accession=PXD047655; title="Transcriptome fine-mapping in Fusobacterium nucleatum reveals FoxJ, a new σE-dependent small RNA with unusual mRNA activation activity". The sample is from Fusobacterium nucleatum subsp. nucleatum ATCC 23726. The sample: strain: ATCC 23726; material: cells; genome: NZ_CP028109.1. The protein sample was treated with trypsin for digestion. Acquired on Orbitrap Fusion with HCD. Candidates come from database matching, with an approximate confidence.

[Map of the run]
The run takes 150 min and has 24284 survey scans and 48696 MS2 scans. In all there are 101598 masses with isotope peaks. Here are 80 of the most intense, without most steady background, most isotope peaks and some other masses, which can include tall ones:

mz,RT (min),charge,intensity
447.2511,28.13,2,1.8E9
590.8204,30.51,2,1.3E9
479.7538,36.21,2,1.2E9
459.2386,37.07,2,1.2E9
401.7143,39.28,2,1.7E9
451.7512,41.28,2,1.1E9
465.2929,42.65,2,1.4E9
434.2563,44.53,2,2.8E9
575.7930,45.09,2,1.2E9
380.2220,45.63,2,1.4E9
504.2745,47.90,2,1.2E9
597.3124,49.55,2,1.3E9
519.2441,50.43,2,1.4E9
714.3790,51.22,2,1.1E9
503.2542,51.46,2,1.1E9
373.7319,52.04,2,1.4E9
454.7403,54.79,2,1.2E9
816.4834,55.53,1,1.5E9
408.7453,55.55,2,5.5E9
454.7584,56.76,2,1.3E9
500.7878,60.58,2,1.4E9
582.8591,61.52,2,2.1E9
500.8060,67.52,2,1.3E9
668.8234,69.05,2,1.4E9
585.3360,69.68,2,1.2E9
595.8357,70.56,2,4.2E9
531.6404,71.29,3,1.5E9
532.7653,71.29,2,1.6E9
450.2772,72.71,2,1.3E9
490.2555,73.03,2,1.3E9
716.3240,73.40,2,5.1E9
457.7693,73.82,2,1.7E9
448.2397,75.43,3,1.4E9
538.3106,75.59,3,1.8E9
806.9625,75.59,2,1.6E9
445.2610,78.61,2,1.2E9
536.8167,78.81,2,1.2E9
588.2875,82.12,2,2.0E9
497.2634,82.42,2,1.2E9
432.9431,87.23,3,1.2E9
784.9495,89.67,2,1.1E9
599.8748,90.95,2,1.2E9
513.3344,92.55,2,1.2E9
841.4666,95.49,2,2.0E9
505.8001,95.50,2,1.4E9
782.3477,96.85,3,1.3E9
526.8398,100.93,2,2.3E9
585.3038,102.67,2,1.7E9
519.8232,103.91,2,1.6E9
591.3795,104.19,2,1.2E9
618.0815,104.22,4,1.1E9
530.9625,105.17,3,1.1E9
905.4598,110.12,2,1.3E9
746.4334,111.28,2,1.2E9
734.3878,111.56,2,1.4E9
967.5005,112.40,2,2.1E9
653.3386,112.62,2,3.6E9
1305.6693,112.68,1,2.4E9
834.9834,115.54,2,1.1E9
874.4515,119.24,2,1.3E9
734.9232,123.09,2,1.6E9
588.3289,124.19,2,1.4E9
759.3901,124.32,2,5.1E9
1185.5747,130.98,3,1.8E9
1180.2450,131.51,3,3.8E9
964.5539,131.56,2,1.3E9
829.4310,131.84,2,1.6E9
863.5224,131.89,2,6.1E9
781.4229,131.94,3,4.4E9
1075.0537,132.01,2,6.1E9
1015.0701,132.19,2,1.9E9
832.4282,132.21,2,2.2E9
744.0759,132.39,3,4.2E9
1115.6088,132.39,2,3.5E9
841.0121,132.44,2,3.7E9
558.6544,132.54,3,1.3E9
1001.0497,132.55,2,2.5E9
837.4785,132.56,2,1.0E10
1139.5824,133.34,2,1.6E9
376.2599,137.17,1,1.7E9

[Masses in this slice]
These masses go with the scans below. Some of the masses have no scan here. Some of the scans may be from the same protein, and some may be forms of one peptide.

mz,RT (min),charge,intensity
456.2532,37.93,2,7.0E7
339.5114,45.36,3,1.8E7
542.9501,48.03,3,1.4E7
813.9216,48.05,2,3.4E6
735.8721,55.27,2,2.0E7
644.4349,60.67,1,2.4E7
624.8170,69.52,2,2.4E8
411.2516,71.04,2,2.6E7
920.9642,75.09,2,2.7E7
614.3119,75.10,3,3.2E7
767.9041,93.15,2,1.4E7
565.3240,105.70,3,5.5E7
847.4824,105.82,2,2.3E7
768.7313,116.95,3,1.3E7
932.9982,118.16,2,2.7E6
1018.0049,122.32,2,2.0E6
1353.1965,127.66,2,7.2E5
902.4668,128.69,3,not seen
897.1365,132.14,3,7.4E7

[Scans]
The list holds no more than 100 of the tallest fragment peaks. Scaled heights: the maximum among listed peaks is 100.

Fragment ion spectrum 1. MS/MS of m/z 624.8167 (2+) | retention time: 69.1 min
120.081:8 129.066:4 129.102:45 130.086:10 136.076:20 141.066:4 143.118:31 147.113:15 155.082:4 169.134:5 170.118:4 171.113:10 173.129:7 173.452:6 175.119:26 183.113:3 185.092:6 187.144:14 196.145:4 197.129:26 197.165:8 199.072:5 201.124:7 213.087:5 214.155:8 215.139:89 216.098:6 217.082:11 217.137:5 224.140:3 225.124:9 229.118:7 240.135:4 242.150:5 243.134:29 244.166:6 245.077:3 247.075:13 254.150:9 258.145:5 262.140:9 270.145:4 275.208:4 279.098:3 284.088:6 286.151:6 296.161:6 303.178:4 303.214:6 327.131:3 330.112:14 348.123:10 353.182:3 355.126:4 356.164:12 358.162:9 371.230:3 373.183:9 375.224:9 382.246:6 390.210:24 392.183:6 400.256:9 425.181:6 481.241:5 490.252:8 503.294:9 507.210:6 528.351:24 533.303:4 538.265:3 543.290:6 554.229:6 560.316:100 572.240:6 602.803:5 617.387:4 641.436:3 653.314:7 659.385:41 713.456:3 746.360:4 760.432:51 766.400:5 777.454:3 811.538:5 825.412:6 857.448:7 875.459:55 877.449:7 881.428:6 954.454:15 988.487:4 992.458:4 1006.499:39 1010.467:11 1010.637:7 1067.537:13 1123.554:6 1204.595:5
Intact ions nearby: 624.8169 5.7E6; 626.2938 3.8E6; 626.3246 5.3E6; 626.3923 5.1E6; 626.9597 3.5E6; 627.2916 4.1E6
Peak labels:
- y1 +R, 175.119
- y2 +Q, 303.178
- y3 +S, 390.210
- y4 +L, 503.294
- y5 +G, 560.316
- y6 +V, 659.385
- y7 +T, 760.432
- y8 +D, 875.459
- y9 +M, 1006.499
- b2 +EL, 243.134
- y2-NH3, 286.151
- y3-NH3, 373.183
- y5-NH3, 543.290
- y8-H2O, 857.448
- y9-H2O, 988.487
- b2-H2O, 225.124
- b3-H2O, 356.164
- b5-H2O, 572.240
- a2, 215.139
- int. GL-CO, 143.118
- int. GL, 171.113
- int. TV-CO, 173.129
- int. TV-H2O, 183.113
- int. DT-H2O, 199.072
- int. TV, 201.124
- int. SQ, 216.098
- int. DT, 217.082
- int. TVG-H2O, 240.135
- int. MD, 247.075
- int. TVG, 258.145
- int. MDT-H2O, 330.112
- int. MDT, 348.123
- int. TVGL, 371.230
Proposed peptides:
- ELMDTVGLSQR | very strong

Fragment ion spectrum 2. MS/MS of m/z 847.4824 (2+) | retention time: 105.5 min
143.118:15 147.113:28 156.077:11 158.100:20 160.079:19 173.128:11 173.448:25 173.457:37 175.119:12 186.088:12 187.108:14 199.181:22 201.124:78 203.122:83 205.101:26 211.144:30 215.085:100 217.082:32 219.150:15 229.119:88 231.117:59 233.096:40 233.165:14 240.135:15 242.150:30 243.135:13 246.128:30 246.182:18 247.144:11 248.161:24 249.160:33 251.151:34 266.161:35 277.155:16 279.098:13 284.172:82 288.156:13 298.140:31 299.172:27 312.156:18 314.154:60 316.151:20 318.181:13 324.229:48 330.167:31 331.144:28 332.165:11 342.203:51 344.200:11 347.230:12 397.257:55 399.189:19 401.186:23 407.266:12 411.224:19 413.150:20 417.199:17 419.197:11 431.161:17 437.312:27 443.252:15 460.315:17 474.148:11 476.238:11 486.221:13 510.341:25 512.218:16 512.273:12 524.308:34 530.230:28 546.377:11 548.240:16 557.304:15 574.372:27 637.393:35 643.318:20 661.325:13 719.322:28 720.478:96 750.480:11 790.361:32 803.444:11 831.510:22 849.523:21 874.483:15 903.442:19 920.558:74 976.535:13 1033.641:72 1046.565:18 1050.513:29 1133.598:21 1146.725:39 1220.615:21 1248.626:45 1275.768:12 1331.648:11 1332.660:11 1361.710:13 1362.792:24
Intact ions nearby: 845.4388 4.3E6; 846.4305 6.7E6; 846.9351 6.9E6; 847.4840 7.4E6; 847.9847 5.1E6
Peak labels:
- y1 +K, 147.113
- y2 +H, 284.172
- y3 +I, 397.257
- y4 +I, 510.341
- y6 +PL, 720.478
- y7 +E, 849.523
- y8 +A, 920.558
- y9 +I, 1033.641
- y10 +I, 1146.725
- y11 +E, 1275.768
- y12 +S, 1362.792
- b2 +MT, 233.096
- b3 +V, 332.165
- b4 +S, 419.197
- b5 +E, 548.240
- b6 +I, 661.325
- y2-H2O, 266.161
- y7-H2O, 831.510
- b2-H2O, 215.085
- b3-H2O, 314.154
- b4-H2O, 401.186
- b5-H2O, 530.230
- b6-H2O, 643.318
- a2, 205.101
- int. TVS, 288.156
- int. AEP, 298.140
- int. SEI-H2O, 312.156
- int. VSE, 316.151
- int. PLI, 324.229
- int. SEI, 330.167
- int. IAEP, 411.224
- int. TVSE, 417.199
- int. PLII, 437.312
- int. SEII, 443.252
- int. PLIIH, 574.372
Proposed peptides:
- MTVSEIIAEPLIIHK | very strong
Probably mixed in: MVLQGIFLANEDDVK [z=2] - b2 231.117, y2 246.182, b3 344.200, y4 476.238, y6 719.322, y7 790.361, y8 903.442, y9 1050.513, y11 1220.615

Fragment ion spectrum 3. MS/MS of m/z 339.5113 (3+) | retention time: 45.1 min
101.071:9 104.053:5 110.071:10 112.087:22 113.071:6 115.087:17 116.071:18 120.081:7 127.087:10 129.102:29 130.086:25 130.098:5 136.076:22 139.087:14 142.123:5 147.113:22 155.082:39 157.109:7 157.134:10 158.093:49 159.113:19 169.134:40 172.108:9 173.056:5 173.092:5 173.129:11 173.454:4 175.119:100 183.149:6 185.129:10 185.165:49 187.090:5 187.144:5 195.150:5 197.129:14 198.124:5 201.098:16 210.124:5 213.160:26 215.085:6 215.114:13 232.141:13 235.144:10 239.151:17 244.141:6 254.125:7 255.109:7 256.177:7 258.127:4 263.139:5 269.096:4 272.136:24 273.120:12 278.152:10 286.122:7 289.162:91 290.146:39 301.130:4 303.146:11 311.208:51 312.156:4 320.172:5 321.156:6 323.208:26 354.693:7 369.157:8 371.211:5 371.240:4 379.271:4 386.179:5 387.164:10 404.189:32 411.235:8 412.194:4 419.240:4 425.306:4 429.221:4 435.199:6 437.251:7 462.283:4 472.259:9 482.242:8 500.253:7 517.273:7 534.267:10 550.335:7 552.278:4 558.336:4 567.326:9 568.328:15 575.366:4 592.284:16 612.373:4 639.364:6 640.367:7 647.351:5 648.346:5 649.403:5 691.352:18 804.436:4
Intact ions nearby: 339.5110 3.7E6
Peak labels:
- y1 +R, 175.119
- y2 +D, 290.146
- y3 +N, 404.189
- y4 +L, 517.273
- y1-H2O, 157.109
- y1-NH3, 158.093
- y2-H2O, 272.136
- y2-NH3, 273.120
- y3-H2O, 386.179
- y3-NH3, 387.164
- b2-H2O^2, 113.071
- immonium Q, 101.071
- immonium R-NH3, 112.087
Proposed peptides:
- NKQELNDR | moderate

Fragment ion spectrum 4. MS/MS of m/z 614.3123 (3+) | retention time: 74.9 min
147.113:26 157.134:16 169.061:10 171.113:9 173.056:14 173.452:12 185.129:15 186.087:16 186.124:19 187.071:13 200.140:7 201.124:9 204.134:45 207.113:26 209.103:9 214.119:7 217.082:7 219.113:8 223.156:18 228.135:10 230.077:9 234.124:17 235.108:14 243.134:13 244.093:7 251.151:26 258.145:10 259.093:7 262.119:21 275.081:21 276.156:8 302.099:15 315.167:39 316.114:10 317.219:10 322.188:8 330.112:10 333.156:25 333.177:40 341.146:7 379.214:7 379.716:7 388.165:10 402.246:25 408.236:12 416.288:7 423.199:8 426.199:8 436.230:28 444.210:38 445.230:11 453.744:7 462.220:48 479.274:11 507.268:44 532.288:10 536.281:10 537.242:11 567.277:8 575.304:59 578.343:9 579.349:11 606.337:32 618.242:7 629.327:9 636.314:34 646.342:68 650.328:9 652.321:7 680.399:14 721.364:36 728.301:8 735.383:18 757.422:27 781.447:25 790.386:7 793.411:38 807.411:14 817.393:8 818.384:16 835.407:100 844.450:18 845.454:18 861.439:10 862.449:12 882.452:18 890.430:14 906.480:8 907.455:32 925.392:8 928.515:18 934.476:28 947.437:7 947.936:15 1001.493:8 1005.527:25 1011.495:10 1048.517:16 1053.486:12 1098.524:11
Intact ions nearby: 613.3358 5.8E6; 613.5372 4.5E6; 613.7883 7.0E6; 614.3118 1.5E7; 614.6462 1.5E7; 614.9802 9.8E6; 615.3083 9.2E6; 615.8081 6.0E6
Peak labels:
- y1 +K, 147.113
- y2 +G, 204.134
- y3 +E, 333.177
- y4 +E, 462.220
- y5 +I, 575.304
- y6 +A, 646.342
- y7 +F, 793.411
- y8 +N, 907.455
- b2 +GQ, 186.087
- b4 +LH, 436.230
- b5 +A, 507.268
- b6 +V, 606.337
- b7 +D, 721.364
- b8 +N, 835.407
- b9 +V, 934.476
- b10 +N, 1048.517
- y2-H2O, 186.124
- y3-H2O, 315.167
- y4-H2O, 444.210
- y8-NH3, 890.430
- y8-H2O^2, 445.230
- b2-NH3, 169.061
- b8-H2O, 817.393
- b8-NH3, 818.384
- a4, 408.236
- a5, 479.274
- a6, 578.343
- a8, 807.411
- a9, 906.480
- int. AI-CO, 157.134
- int. AV, 171.113
- int. AI, 185.129
- int. EG, 187.071
- int. HA, 209.103
- int. NV, 214.119
- int. FA, 219.113
- int. LH-CO, 223.156
- int. DN, 230.077
- int. NF-CO, 234.124
- int. IE, 243.134
- int. LH, 251.151
- int. EE, 259.093
- int. NF, 262.119
- int. EEG, 316.114
- int. LHA, 322.188
- int. NFA, 333.156
- int. HAVD, 423.199
Proposed peptides:
- GQLHAVDNVNFAIEEGK | very strong
Probably mixed in: NC[+57.0215]LAVGADEAFHIKDENYQEK [z=4] - b2 275.081, y2 276.156, b3 388.165, y4 567.277, y7 925.392, y8 1053.486

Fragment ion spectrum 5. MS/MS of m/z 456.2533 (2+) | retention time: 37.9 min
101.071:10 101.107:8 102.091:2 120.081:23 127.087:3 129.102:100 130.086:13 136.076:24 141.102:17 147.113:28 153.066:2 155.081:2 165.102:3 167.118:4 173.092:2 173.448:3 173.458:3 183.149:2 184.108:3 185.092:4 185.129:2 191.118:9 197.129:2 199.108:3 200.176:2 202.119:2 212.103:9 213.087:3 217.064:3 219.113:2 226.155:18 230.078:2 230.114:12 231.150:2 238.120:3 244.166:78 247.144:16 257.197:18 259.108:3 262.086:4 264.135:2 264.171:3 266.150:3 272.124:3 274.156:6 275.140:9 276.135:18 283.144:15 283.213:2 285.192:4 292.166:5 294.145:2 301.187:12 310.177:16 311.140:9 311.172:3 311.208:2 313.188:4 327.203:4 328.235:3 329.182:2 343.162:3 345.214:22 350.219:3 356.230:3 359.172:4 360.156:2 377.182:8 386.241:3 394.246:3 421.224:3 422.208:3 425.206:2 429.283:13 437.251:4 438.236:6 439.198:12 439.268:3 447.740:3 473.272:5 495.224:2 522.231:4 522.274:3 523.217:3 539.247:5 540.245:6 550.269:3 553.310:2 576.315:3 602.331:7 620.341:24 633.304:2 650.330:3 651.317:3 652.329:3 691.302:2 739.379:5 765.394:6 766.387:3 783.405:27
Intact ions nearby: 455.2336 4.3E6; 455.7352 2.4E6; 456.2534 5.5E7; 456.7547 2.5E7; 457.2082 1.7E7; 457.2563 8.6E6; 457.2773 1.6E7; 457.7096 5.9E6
Peak labels:
- y1 +K, 147.113
- y2 +P, 244.166
- y3 +T, 345.214
- y4 +Q, 473.272
- y5 +F, 620.341
- y6 +Y, 783.405
- b2 +KY, 292.166
- b6, 765.394
- y1-H2O, 129.102
- y1-NH3, 130.086
- y2-H2O, 226.155
- y3-H2O, 327.203
- y5-H2O, 602.331
- b2-H2O, 274.156
- b2-NH3, 275.140
- b3-H2O, 421.224
- b3-NH3, 422.208
- b4-NH3, 550.269
- b5-H2O, 650.330
- b5-NH3, 651.317
- a1, 101.107
- a2, 264.171
- prec-NH3^2, 447.740
- int. FQT-H2O, 359.172
- int. FQT, 377.182
- int. YFQ, 439.198
- int. YFQT, 540.245
- immonium Q, 101.071
- immonium F, 120.081
- immonium Y, 136.076
Proposed peptides:
- KYFQTPK | very strong

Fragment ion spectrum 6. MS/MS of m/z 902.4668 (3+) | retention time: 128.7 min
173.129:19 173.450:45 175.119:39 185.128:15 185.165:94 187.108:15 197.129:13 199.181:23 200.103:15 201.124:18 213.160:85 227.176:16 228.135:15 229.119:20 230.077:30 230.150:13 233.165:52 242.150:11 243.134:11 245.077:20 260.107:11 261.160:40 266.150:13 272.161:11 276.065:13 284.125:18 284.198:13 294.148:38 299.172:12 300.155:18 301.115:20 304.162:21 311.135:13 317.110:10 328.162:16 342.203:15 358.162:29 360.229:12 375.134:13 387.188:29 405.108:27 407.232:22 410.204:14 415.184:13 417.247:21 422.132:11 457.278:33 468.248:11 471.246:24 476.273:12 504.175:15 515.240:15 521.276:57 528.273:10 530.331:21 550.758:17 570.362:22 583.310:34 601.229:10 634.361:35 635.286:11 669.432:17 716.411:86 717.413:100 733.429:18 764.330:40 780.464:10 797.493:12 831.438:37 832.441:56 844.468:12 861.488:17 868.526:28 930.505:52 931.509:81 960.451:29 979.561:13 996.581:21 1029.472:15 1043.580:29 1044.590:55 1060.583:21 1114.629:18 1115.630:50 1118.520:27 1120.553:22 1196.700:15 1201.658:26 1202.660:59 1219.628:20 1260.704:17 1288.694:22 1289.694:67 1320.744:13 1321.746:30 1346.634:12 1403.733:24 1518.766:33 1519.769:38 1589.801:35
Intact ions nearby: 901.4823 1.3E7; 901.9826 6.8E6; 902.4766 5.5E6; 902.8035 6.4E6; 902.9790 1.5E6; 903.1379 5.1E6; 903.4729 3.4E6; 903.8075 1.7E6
Peak labels:
- y2 +M[+15.9949]K, 294.148
- y3 +L, 407.232
- y4 +N, 521.276
- y5 +L, 634.361
- y6 +V, 733.429
- y7 +Q, 861.488
- y9 +QA, 1060.583
- y11 +SI, 1260.704
- b2 +FI, 261.160
- b3 +V, 360.229
- b5 +C[+57.0215]D, 635.286
- b6 +E, 764.330
- b8 +PV, 960.451
- b10 +SA, 1118.520
- b12 +LD, 1346.634
- y2-CH4SO, 230.150
- y4-CH4SO, 457.278
- y5-CH4SO, 570.362
- y6-CH4SO, 669.432
- y7-CH4SO, 797.493
- y7-NH3, 844.468
- y8-CH4SO, 868.526
- y9-CH4SO, 996.581
- y11-CH4SO, 1196.700
- b9-H2O, 1029.472
- a2, 233.165
- int. SAL, 272.161
- int. AQV, 299.172
- int. ALD, 300.155
- int. QAQ, 328.162
- int. VC[+57.0215]D, 375.134
- int. SALD, 387.188
- int. C[+57.0215]DE, 405.108
- int. VC[+57.0215]DE, 504.175
- int. PVSALD, 583.310
Proposed peptides:
- FIVC[+57.0215]DEPVSALDVSIQAQVLNLM[+15.9949]K | very strong

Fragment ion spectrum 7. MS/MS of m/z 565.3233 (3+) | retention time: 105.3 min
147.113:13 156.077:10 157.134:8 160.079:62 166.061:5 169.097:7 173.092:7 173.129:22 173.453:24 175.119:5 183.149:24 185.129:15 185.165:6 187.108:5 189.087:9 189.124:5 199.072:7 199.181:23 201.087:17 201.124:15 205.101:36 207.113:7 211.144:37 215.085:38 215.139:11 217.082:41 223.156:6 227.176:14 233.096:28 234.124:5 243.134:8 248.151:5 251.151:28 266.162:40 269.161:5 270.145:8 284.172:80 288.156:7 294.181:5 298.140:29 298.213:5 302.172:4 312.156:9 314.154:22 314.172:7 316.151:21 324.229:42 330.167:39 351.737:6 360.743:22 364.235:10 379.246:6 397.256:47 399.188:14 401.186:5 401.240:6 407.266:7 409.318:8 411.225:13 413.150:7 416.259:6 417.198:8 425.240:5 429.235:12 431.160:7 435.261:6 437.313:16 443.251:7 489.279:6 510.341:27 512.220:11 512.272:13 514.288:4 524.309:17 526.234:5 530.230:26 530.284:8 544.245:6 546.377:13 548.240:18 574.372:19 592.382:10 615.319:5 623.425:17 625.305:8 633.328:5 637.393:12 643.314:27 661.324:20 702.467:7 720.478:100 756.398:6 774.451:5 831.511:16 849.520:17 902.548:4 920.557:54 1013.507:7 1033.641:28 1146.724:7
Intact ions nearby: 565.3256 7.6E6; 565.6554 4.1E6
Same neutral mass as scan 2, at another charge and at about the same time. Shared peaks include scan 2's y2, y3, y4, y6, y7, y8, y9 and y10.
Peak labels:
- y1 +K, 147.113
- y2 +H, 284.172
- y3 +I, 397.256
- y4 +I, 510.341
- y5 +L, 623.425
- y6 +P, 720.478
- y6^2, 360.743
- y7 +E, 849.520
- y8 +A, 920.557
- y9 +I, 1033.641
- y10 +I, 1146.724
- b2 +MT, 233.096
- b5 +VSE, 548.240
- b6 +I, 661.324
- y2-H2O, 266.162
- y3-H2O, 379.246
- y7-H2O, 831.511
- y7-H2O^2, 416.259
- y8-H2O, 902.548
- b2-H2O, 215.085
- b3-H2O, 314.154
- b4-H2O, 401.186
- b5-H2O, 530.230
- b6-H2O, 643.314
- b7-H2O, 756.398
- a2, 205.101
- a6, 633.328
- int. IA-CO, 157.134
- int. VS-H2O, 169.097
- int. AE-CO, 173.092
- int. TV-CO, 173.129
- int. PL-CO, 183.149
- int. IA, 185.129
- int. VS, 187.108
- int. SE-CO, 189.087
- int. SE-H2O, 199.072
- int. II-CO, 199.181
- int. AE, 201.087
- int. TV, 201.124
- int. PL, 211.144
- int. EI-CO, 215.139
- int. SE, 217.082
- int. IH-CO, 223.156
- int. II, 227.176
- int. EI, 243.134
- int. IH, 251.151
- int. TVS-H2O, 270.145
- int. TVS, 288.156
- int. AEP, 298.140
- int. IIA, 298.213
- int. SEI-H2O, 312.156
- int. IAE, 314.172
- int. VSE, 316.151
- int. PLI, 324.229
- int. SEI, 330.167
- int. IIH, 364.235
- int. IAEP, 411.225
- int. TVSE, 417.198
- int. VSEI, 429.235
- int. PLII, 437.313
- int. SEII, 443.251
- int. PLIIH, 574.372
Proposed peptides:
- MTVSEIIAEPLIIHK | very strong

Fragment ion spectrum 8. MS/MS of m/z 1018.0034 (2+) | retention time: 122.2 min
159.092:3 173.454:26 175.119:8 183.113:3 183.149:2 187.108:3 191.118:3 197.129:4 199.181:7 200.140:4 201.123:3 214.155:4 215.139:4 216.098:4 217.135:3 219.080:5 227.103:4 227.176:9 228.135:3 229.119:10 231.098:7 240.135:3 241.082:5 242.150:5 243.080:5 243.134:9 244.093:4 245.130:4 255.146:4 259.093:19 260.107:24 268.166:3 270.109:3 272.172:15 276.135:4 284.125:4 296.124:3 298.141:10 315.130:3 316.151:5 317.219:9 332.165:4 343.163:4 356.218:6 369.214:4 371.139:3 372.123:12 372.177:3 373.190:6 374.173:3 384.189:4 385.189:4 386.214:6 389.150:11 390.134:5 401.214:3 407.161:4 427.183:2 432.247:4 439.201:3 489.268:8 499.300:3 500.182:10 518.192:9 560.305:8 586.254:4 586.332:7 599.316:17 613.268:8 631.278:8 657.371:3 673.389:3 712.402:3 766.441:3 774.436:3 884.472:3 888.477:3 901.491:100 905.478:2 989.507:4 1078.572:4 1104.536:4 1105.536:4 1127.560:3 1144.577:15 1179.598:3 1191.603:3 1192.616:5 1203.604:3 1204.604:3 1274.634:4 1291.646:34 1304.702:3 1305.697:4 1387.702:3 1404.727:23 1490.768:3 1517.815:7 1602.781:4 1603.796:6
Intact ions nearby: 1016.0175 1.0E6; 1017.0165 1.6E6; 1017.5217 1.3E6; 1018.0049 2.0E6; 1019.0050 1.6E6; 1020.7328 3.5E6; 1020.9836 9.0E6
Peak labels:
- y1 +R, 175.119
- y2 +P, 272.172
- y3 +N, 386.214
- y4 +L, 499.300
- y5 +S, 586.332
- y6 +A, 657.371
- y8 +PF, 901.491
- y10 +QD, 1144.577
- y11 +F, 1291.646
- y12 +I, 1404.727
- y13 +I, 1517.815
- b2 +EE, 259.093
- b3 +M, 390.134
- b4 +Q, 518.192
- b5 +I, 631.278
- y2-NH3, 255.146
- y8-NH3, 884.472
- y10-NH3, 1127.560
- y12-NH3, 1387.702
- b2-H2O, 241.082
- b3-H2O, 372.123
- b4-H2O, 500.182
- b5-H2O, 613.268
- a2, 231.098
- int. SL-H2O, 183.113
- int. II-CO, 199.181
- int. LN-CO, 200.140
- int. SL, 201.123
- int. QI-CO, 214.155
- int. QD-CO, 216.098
- int. PF-CO, 217.135
- int. II, 227.176
- int. LN, 228.135
- int. QI, 242.150
- int. QD, 244.093
- int. PF, 245.130
- int. MQ, 260.107
- int. FQ, 276.135
- int. EMQ-H2O, 371.139
- int. MQI, 373.190
- int. EMQ, 389.150
Proposed peptides:
- EEMQIIFQDPFASLNPR | very strong

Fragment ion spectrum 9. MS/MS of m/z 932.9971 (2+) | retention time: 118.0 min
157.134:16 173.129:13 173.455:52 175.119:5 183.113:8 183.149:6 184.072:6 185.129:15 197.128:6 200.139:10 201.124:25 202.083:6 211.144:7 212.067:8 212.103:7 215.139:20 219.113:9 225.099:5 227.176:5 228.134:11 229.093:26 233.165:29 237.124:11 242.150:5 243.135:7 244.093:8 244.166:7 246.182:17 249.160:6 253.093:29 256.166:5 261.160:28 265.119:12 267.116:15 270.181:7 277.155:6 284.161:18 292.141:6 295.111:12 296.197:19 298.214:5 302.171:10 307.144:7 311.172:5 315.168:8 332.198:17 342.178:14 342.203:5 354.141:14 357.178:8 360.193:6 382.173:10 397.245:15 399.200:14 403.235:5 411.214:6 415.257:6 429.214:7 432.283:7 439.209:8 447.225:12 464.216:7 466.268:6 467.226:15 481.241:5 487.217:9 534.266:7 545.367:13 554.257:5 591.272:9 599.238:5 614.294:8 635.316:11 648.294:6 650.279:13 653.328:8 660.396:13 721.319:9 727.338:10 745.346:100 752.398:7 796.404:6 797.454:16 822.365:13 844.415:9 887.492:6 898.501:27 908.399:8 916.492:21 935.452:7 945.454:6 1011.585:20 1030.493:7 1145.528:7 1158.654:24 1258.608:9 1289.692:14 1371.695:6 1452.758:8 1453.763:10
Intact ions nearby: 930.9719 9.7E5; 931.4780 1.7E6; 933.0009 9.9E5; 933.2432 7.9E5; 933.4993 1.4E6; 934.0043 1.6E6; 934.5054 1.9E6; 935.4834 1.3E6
Peak labels:
- y2 +VK, 246.182
- y4 +SV, 432.283
- y5 +L, 545.367
- y6 +D, 660.396
- y7 +H, 797.454
- y8 +T, 898.501
- y9 +I, 1011.585
- y10 +F, 1158.654
- b2 +LS, 201.124
- b4 +LT[-18.0106], 397.245
- y4-NH3, 415.257
- b2-H2O, 183.113
- b3-H2O, 296.197
- a2, 173.129
Proposed peptides:
- LSLT[-18.0106]YM[+15.9949]FITHDLSVVK | moderate

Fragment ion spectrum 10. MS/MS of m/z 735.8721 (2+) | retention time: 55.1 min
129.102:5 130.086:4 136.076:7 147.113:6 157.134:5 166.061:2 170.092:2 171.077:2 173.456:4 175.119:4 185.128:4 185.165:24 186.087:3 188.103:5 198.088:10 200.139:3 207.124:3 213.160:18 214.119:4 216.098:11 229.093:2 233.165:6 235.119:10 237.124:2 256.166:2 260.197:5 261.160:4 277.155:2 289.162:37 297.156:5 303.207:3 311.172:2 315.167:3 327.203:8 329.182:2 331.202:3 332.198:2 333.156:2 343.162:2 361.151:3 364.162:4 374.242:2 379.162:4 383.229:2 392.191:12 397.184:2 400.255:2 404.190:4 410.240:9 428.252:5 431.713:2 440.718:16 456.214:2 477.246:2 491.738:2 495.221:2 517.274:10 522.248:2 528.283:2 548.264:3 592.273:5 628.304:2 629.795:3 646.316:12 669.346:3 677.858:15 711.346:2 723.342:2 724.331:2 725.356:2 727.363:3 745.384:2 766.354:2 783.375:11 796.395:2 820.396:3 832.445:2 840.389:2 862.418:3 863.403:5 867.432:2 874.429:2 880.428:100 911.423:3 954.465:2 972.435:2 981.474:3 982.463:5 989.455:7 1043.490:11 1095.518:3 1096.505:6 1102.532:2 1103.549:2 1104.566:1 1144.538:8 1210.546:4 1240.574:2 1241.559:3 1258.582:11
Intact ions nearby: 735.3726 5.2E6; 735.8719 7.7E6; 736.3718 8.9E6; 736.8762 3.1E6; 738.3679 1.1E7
Peak labels:
- y1 +R, 175.119
- y3 +GG, 289.162
- y4 +D, 404.190
- y5 +L, 517.274
- y6 +E, 646.316
- y7 +H, 783.375
- y7^2, 392.191
- y8 +P, 880.428
- y8^2, 440.718
- y9 +Y, 1043.490
- y9^2, 522.248
- y10 +T, 1144.538
- y11 +N, 1258.582
- y11^2, 629.795
- b2 +LV, 213.160
- b3 +N, 327.203
- b4 +T, 428.252
- b8, 954.465
- y6-H2O, 628.304
- y7-NH3, 766.354
- y8-H2O, 862.418
- y8-NH3, 863.403
- y8-H2O^2, 431.713
- y11-H2O, 1240.574
- y11-NH3, 1241.559
- b4-H2O, 410.240
- a2, 185.165
- a4, 400.255
- prec-NH3^2, 727.363
- int. NT-CO, 188.103
- int. NT-H2O, 198.088
- int. PH-CO, 207.124
- int. VN, 214.119
- int. NT, 216.098
- int. PH, 235.119
- int. VNT-H2O, 297.156
- int. VNT, 315.167
- int. LDGG, 343.162
- int. NTY-H2O, 361.151
- int. PHE, 364.162
- int. NTY, 379.162
- int. PHEL, 477.246
- int. HELD, 495.221
- int. PHELD, 592.273
- immonium Y, 136.076
Proposed peptides:
- LVNTYPHELDGGR | very strong

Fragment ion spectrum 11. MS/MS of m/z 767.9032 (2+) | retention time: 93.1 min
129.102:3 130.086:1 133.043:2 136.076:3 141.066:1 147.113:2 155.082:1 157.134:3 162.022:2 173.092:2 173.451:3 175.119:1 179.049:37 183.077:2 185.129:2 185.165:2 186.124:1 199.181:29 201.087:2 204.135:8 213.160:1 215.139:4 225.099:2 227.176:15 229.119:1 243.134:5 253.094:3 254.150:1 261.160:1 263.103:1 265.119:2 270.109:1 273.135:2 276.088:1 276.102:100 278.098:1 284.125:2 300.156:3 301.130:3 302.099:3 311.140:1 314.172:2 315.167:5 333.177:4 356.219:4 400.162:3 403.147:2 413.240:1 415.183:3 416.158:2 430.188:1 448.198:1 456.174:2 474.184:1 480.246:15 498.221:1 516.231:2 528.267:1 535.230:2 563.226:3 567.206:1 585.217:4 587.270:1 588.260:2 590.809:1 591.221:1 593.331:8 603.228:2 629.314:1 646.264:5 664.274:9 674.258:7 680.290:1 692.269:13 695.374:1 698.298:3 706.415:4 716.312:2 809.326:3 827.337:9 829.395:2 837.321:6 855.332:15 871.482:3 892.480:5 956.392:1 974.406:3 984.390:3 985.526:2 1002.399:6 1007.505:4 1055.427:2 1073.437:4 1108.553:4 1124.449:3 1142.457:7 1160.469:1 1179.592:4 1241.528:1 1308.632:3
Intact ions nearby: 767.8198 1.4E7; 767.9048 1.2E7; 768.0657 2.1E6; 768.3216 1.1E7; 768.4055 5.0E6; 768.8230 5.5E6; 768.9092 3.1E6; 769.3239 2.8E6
Peak labels:
- y1 +K, 147.113
- y2 +G, 204.135
- y3 +E, 333.177
- y4 +F, 480.246
- y5 +I, 593.331
- y6 +I, 706.415
- y8 +GE, 892.480
- y9 +D, 1007.505
- y10 +T, 1108.553
- y11 +A, 1179.592
- y12 +E, 1308.632
- b2 +LL, 227.176
- b3 +E, 356.219
- b8, 829.395
- y1-H2O, 129.102
- y1-NH3, 130.086
- y2-H2O, 186.124
- y3-H2O, 315.167
- a2, 199.181
- int. GEI, 300.156
- int. DGE, 302.099
- int. LEA, 314.172
- int. TDGE, 403.147
- int. GEII, 413.240
- int. DGEI, 415.183
Proposed peptides:
- LLEATDGEIIFEGK | weak
- LLEATDGEILFEGK | weak

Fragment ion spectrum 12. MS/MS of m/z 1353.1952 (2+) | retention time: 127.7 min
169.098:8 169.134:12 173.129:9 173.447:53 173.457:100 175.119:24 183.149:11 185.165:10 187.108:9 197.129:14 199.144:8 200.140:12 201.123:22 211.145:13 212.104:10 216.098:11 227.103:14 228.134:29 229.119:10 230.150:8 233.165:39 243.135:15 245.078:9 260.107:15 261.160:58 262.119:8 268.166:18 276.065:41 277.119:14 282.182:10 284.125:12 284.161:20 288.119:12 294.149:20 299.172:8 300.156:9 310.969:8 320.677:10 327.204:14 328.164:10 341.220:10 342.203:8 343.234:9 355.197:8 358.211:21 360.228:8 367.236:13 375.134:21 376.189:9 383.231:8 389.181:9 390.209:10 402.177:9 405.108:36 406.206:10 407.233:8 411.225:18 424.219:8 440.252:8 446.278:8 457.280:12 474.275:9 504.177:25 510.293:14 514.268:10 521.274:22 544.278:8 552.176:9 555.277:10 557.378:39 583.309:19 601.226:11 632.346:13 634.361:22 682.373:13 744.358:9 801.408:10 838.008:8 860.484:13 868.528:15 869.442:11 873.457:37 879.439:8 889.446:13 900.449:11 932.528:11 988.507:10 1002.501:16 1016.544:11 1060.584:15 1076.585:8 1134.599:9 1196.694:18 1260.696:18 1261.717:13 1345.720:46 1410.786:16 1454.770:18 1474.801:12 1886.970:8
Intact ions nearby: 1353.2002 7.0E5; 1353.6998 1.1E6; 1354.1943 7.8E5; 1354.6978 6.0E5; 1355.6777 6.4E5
Same neutral mass as scan 6, in a different charge state. The peaks in common include that scan's b2, b3, y2, y3, y4, y5, y9 and y11.
Peak labels:
- y2 +M[+15.9949]K, 294.149
- y3 +L, 407.233
- y4 +N, 521.274
- y5 +L, 634.361
- y8 +AQV, 932.528
- y9 +Q, 1060.584
- y11 +SI, 1260.696
- y13 +DV, 1474.801
- b2 +FI, 261.160
- b3 +V, 360.228
- y2-CH4SO, 230.150
- y2-NH3, 277.119
- y3-CH4SO, 343.234
- y3-NH3, 390.209
- y4-CH4SO, 457.280
- y8-CH4SO, 868.528
- y11-CH4SO, 1196.694
- a2, 233.165
Proposed peptides:
- FIVC[+57.0215]DEPVSALDVSIQAQVLNLM[+15.9949]K | strong

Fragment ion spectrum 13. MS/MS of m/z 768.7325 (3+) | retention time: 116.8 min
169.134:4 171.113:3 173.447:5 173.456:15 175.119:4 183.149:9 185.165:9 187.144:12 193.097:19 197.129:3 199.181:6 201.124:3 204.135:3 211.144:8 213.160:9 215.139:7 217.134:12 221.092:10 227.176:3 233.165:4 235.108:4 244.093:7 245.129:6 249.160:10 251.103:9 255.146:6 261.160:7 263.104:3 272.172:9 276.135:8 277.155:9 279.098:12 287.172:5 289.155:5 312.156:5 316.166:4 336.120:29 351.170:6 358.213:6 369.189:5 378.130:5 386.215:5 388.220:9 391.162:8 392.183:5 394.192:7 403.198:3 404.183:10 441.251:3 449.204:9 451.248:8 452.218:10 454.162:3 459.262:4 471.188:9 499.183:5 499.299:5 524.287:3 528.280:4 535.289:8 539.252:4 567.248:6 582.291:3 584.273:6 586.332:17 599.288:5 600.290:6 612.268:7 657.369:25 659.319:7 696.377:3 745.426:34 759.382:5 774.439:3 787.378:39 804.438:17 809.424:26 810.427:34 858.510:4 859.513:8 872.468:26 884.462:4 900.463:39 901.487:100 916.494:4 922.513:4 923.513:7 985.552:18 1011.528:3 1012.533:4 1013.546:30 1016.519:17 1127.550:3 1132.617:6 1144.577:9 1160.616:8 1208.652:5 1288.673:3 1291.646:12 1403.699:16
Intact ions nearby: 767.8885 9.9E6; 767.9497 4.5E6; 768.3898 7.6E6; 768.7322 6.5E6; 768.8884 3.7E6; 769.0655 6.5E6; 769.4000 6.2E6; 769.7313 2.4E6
Peak labels:
- y1 +R, 175.119
- y2 +P, 272.172
- y3 +N, 386.215
- y4 +L, 499.299
- y5 +S, 586.332
- y6 +A, 657.369
- y7 +F, 804.438
- y8 +P, 901.487
- y8^2, 451.248
- y9 +D, 1016.519
- y10 +Q, 1144.577
- y11 +F, 1291.646
- b4, 528.280
- b5 +M, 659.319
- b6 +Q, 787.378
- b6^2, 394.192
- b7 +I, 900.463
- b8 +I, 1013.546
- b9 +F, 1160.616
- b10 +Q, 1288.673
- b11 +D, 1403.699
- y2-NH3, 255.146
- y3-NH3, 369.189
- y8-NH3, 884.462
- y10-NH3, 1127.550
- a6, 759.382
- a7, 872.468
- a8, 985.552
- a9, 1132.617
- int. PFA, 316.166
- int. FQD, 391.162
- int. PFAS, 403.198
Proposed peptides:
- IREEMQIIFQDPFASLNPR | weak
- LREEMQIIFQDPFASLNPR | weak

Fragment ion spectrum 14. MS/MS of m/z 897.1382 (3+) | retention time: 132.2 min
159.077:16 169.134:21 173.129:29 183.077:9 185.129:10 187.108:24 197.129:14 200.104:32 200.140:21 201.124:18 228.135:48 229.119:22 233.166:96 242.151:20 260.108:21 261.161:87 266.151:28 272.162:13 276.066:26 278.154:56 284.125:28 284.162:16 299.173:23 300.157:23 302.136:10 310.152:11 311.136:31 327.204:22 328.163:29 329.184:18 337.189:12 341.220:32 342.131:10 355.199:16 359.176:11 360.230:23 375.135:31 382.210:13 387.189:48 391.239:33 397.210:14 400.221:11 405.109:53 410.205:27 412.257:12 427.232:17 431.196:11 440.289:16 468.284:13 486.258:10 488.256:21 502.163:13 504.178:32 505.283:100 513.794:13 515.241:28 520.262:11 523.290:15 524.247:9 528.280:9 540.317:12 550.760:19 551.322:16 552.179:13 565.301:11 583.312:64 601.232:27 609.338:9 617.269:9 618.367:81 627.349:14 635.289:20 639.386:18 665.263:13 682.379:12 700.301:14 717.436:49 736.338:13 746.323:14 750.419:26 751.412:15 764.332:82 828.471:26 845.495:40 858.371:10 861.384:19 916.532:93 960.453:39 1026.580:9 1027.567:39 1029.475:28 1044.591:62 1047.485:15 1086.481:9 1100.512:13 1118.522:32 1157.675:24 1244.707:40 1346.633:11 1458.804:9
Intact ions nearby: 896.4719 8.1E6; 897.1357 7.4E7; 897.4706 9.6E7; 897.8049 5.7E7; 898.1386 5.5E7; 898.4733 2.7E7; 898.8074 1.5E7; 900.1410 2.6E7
Against scan 12, the neutral mass is about 15.98 Da lighter. Recurring here: scan 12's b2 and b3. Moved by the same mass: that scan's y4 to 505.283, y5 to 618.367, y8 to 916.532, y9 to 1044.591, y11 to 1244.707.
Peak labels:
- y2 +MK, 278.154
- y3 +L, 391.239
- y4 +N, 505.283
- y5 +L, 618.367
- y6 +V, 717.436
- y7 +Q, 845.495
- y8 +A, 916.532
- y9 +Q, 1044.591
- y10 +I, 1157.675
- y11 +S, 1244.707
- y13 +DV, 1458.804
- b2 +FI, 261.161
- b3 +V, 360.230
- b4 +C[+57.0215], 520.262
- b5 +D, 635.289
- b6 +E, 764.332
- b7 +P, 861.384
- b8 +V, 960.453
- b9 +S, 1047.485
- b10 +A, 1118.522
- b12 +LD, 1346.633
- y4-NH3, 488.256
- y7-NH3, 828.471
- y9-NH3, 1027.567
- b6-H2O, 746.323
- b9-H2O, 1029.475
- b10-H2O, 1100.512
- a2, 233.166
- a6, 736.338
- int. SA, 159.077
- int. PV-CO, 169.134
- int. SI-CO, 173.129
- int. AL, 185.129
- int. VS, 187.108
- int. PV, 197.129
- int. QA, 200.104
- int. QV-CO, 200.140
- int. SI, 201.124
- int. QV, 228.135
- int. LD, 229.119
- int. IQ, 242.151
- int. VC[+57.0215], 260.108
- int. PVS-H2O, 266.151
- int. SAL, 272.162
- int. C[+57.0215]D, 276.066
- int. DVS-H2O, 284.125
- int. PVS, 284.162
- int. AQV, 299.173
- int. ALD, 300.157
- int. DVS, 302.136
- int. VLN, 327.204
- int. QAQ, 328.163
- int. SIQ, 329.184
- int. QVL, 341.220
- int. DEP, 342.131
- int. PVSA, 355.199
- int. NLM, 359.176
- int. VC[+57.0215]D, 375.135
- int. SALD, 387.189
- int. SIQA, 400.221
- int. C[+57.0215]DE, 405.109
- int. AQVL, 412.257
- int. QAQV, 427.232
- int. VLNL, 440.289
- int. PVSAL, 468.284
- int. C[+57.0215]DEP, 502.163
- int. VC[+57.0215]DE, 504.178
- int. PVSALD, 583.312
Proposed peptides:
- FIVC[+57.0215]DEPVSALDVSIQAQVLNLMK | very strong

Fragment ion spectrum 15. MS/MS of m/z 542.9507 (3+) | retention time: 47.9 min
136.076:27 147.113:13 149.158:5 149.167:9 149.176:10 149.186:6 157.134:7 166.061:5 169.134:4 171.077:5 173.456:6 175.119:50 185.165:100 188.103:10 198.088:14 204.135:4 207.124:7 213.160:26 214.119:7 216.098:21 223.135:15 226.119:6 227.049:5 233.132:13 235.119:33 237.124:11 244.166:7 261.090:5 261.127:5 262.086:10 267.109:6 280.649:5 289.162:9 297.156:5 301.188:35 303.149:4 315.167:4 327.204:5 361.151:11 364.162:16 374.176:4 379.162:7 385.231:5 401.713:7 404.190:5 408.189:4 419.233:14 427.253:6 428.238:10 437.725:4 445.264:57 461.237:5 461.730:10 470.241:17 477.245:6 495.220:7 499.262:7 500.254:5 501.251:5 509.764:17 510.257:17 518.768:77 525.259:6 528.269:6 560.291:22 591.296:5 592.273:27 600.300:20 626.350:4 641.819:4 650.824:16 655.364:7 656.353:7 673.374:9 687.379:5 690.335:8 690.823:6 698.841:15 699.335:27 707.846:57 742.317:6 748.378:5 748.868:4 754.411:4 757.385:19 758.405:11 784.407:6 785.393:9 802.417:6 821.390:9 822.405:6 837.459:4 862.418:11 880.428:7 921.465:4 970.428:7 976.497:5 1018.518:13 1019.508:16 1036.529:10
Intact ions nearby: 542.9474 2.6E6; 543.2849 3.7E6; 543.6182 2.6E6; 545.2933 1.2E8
Relative to scan 10, this peptide measures about 156.10 Da heavier. The peaks in common include scan 10's b2, b3 and y1. Shifted by that mass, divided by the ion's charge: scan 10's y3 to 445.264 (y4 here), y4 to 560.291 (y5 here), y5 to 673.374 (y6 here), y6 to 802.417 (y7 here), y7^2 to 470.241 (y8^2 here).
Peak labels:
- y1 +R, 175.119
- y4 +GGR, 445.264
- y4^2, 223.135
- y5 +D, 560.291
- y5^2, 280.649
- y6 +L, 673.374
- y7 +E, 802.417
- y7^2, 401.713
- y8^2 +H, 470.241
- y9 +P, 1036.529
- y9^2, 518.768
- y10^2 +Y, 600.300
- y11^2 +T, 650.824
- y12^2 +N, 707.846
- y13^2 +V, 757.385
- b2 +LV, 213.160
- b3 +N, 327.204
- y4-H2O, 427.253
- y4-NH3, 428.238
- y6-H2O, 655.364
- y6-NH3, 656.353
- y7-H2O, 784.407
- y7-NH3, 785.393
- y8-H2O, 921.465
- y8-H2O^2, 461.237
- y8-NH3^2, 461.730
- y9-H2O, 1018.518
- y9-NH3, 1019.508
- y9-H2O^2, 509.764
- y9-NH3^2, 510.257
- y10-H2O^2, 591.296
- y11-H2O^2, 641.819
- y12-H2O^2, 698.841
- y12-NH3^2, 699.335
- y13-H2O^2, 748.378
- y13-NH3^2, 748.868
- a2, 185.165
- int. NT-CO, 188.103
- int. NT-H2O, 198.088
- int. PH-CO, 207.124
- int. VN, 214.119
- int. NT, 216.098
- int. PH, 235.119
- int. HE, 267.109
- int. VNT-H2O, 297.156
- int. VNT, 315.167
- int. NTY-H2O, 361.151
- int. PHE, 364.162
- int. NTY, 379.162
- int. PHEL, 477.245
- int. HELD, 495.220
- int. PHELD, 592.273
- immonium Y, 136.076
Proposed peptides:
- LVNTYPHELDGGRR | very strong

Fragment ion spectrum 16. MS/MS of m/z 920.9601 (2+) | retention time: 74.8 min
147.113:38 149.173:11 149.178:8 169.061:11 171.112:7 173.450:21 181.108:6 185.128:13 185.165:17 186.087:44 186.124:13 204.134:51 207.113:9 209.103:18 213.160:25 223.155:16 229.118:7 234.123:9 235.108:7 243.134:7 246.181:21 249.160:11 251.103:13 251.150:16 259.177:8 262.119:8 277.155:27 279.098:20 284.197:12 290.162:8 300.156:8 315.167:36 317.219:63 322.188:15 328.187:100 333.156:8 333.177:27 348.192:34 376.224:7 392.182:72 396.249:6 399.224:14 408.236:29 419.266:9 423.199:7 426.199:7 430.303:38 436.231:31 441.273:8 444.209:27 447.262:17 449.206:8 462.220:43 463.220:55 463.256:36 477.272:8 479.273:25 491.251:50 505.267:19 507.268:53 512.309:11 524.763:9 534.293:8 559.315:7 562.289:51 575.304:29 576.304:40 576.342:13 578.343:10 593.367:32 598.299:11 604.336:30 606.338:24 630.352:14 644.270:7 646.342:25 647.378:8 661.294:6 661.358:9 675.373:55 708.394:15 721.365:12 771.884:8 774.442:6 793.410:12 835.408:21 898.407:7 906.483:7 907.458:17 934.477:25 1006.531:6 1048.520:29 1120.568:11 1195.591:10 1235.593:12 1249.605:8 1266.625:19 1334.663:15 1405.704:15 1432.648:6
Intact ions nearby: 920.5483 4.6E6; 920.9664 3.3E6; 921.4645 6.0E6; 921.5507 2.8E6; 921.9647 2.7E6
The same neutral mass as scan 4, at another charge and at about the same time. Shared peaks include that scan's y1, y2, y3, y4, y5, y6, y7 and y8.
Peak labels:
- y1 +K, 147.113
- y2 +G, 204.134
- y3 +E, 333.177
- y4 +E, 462.220
- y5 +I, 575.304
- y6 +A, 646.342
- y7 +F, 793.410
- y8 +N, 907.458
- y9 +V, 1006.531
- y10 +N, 1120.568
- y11 +D, 1235.593
- y12 +V, 1334.663
- y13 +A, 1405.704
- y14^2 +H, 771.884
- b2 +GQ, 186.087
- b4 +LH, 436.231
- b5 +A, 507.268
- b6 +V, 606.338
- b7 +D, 721.365
- b8 +N, 835.408
- b9 +V, 934.477
- b10 +N, 1048.520
- b10^2, 524.763
- b11 +F, 1195.591
- b11^2, 598.299
- b12 +A, 1266.625
- y2-H2O, 186.124
- y3-H2O, 315.167
- y4-H2O, 444.209
- b2-NH3, 169.061
- b12-NH3, 1249.605
- a4, 408.236
- a5, 479.273
- a6, 578.343
- a9, 906.483
- int. LHA, 322.188
- int. NFA, 333.156
- int. HAVD, 423.199
Proposed peptides:
- GQLHAVDNVNFAIEEGK | very strong

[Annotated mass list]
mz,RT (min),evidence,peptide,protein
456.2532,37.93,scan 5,KYFQTPK,oppF4
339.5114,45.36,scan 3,NKQELNDR (uncertain),"a variant or close relative of oppF4, if the peptide is right"
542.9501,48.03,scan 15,LVNTYPHELDGGRR,oppF4
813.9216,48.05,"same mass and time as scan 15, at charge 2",LVNTYPHELDGGRR,oppF4
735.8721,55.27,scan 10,LVNTYPHELDGGR,oppF4
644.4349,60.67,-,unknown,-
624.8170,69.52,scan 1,ELMDTVGLSQR,oppF4
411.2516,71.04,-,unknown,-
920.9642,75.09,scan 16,GQLHAVDNVNFAIEEGK,oppF4
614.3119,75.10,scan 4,GQLHAVDNVNFAIEEGK,oppF4
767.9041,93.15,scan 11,LLEATDGEIIFEGK (I or L uncertain),oppF4
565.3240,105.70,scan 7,MTVSEIIAEPLIIHK,oppF4
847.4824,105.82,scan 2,MTVSEIIAEPLIIHK,oppF4
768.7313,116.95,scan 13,IREEMQIIFQDPFASLNPR (I or L uncertain),oppF4
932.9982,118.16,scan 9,LSLT[-18.0106]YM[+15.9949]FITHDLSVVK (uncertain),"oppF4, if the peptide is right"
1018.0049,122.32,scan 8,EEMQIIFQDPFASLNPR,oppF4
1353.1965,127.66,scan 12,FIVC[+57.0215]DEPVSALDVSIQAQVLNLM[+15.9949]K,oppF4
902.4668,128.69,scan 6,FIVC[+57.0215]DEPVSALDVSIQAQVLNLM[+15.9949]K,oppF4
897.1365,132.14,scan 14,FIVC[+57.0215]DEPVSALDVSIQAQVLNLMK,oppF4

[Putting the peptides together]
- Scans 1, 2, 4, 5, 6, 7, 8, 10, 11, 12, 13, 14, 15 and 16: 10 peptides of ABC transporter, ATP-binding protein (oppF4, D5RBU9). These scans cover residues 13-36, 58-71, 84-117, 131-155 and 170-193 of its 324 residues. Scans 3 and 9 may belong here too.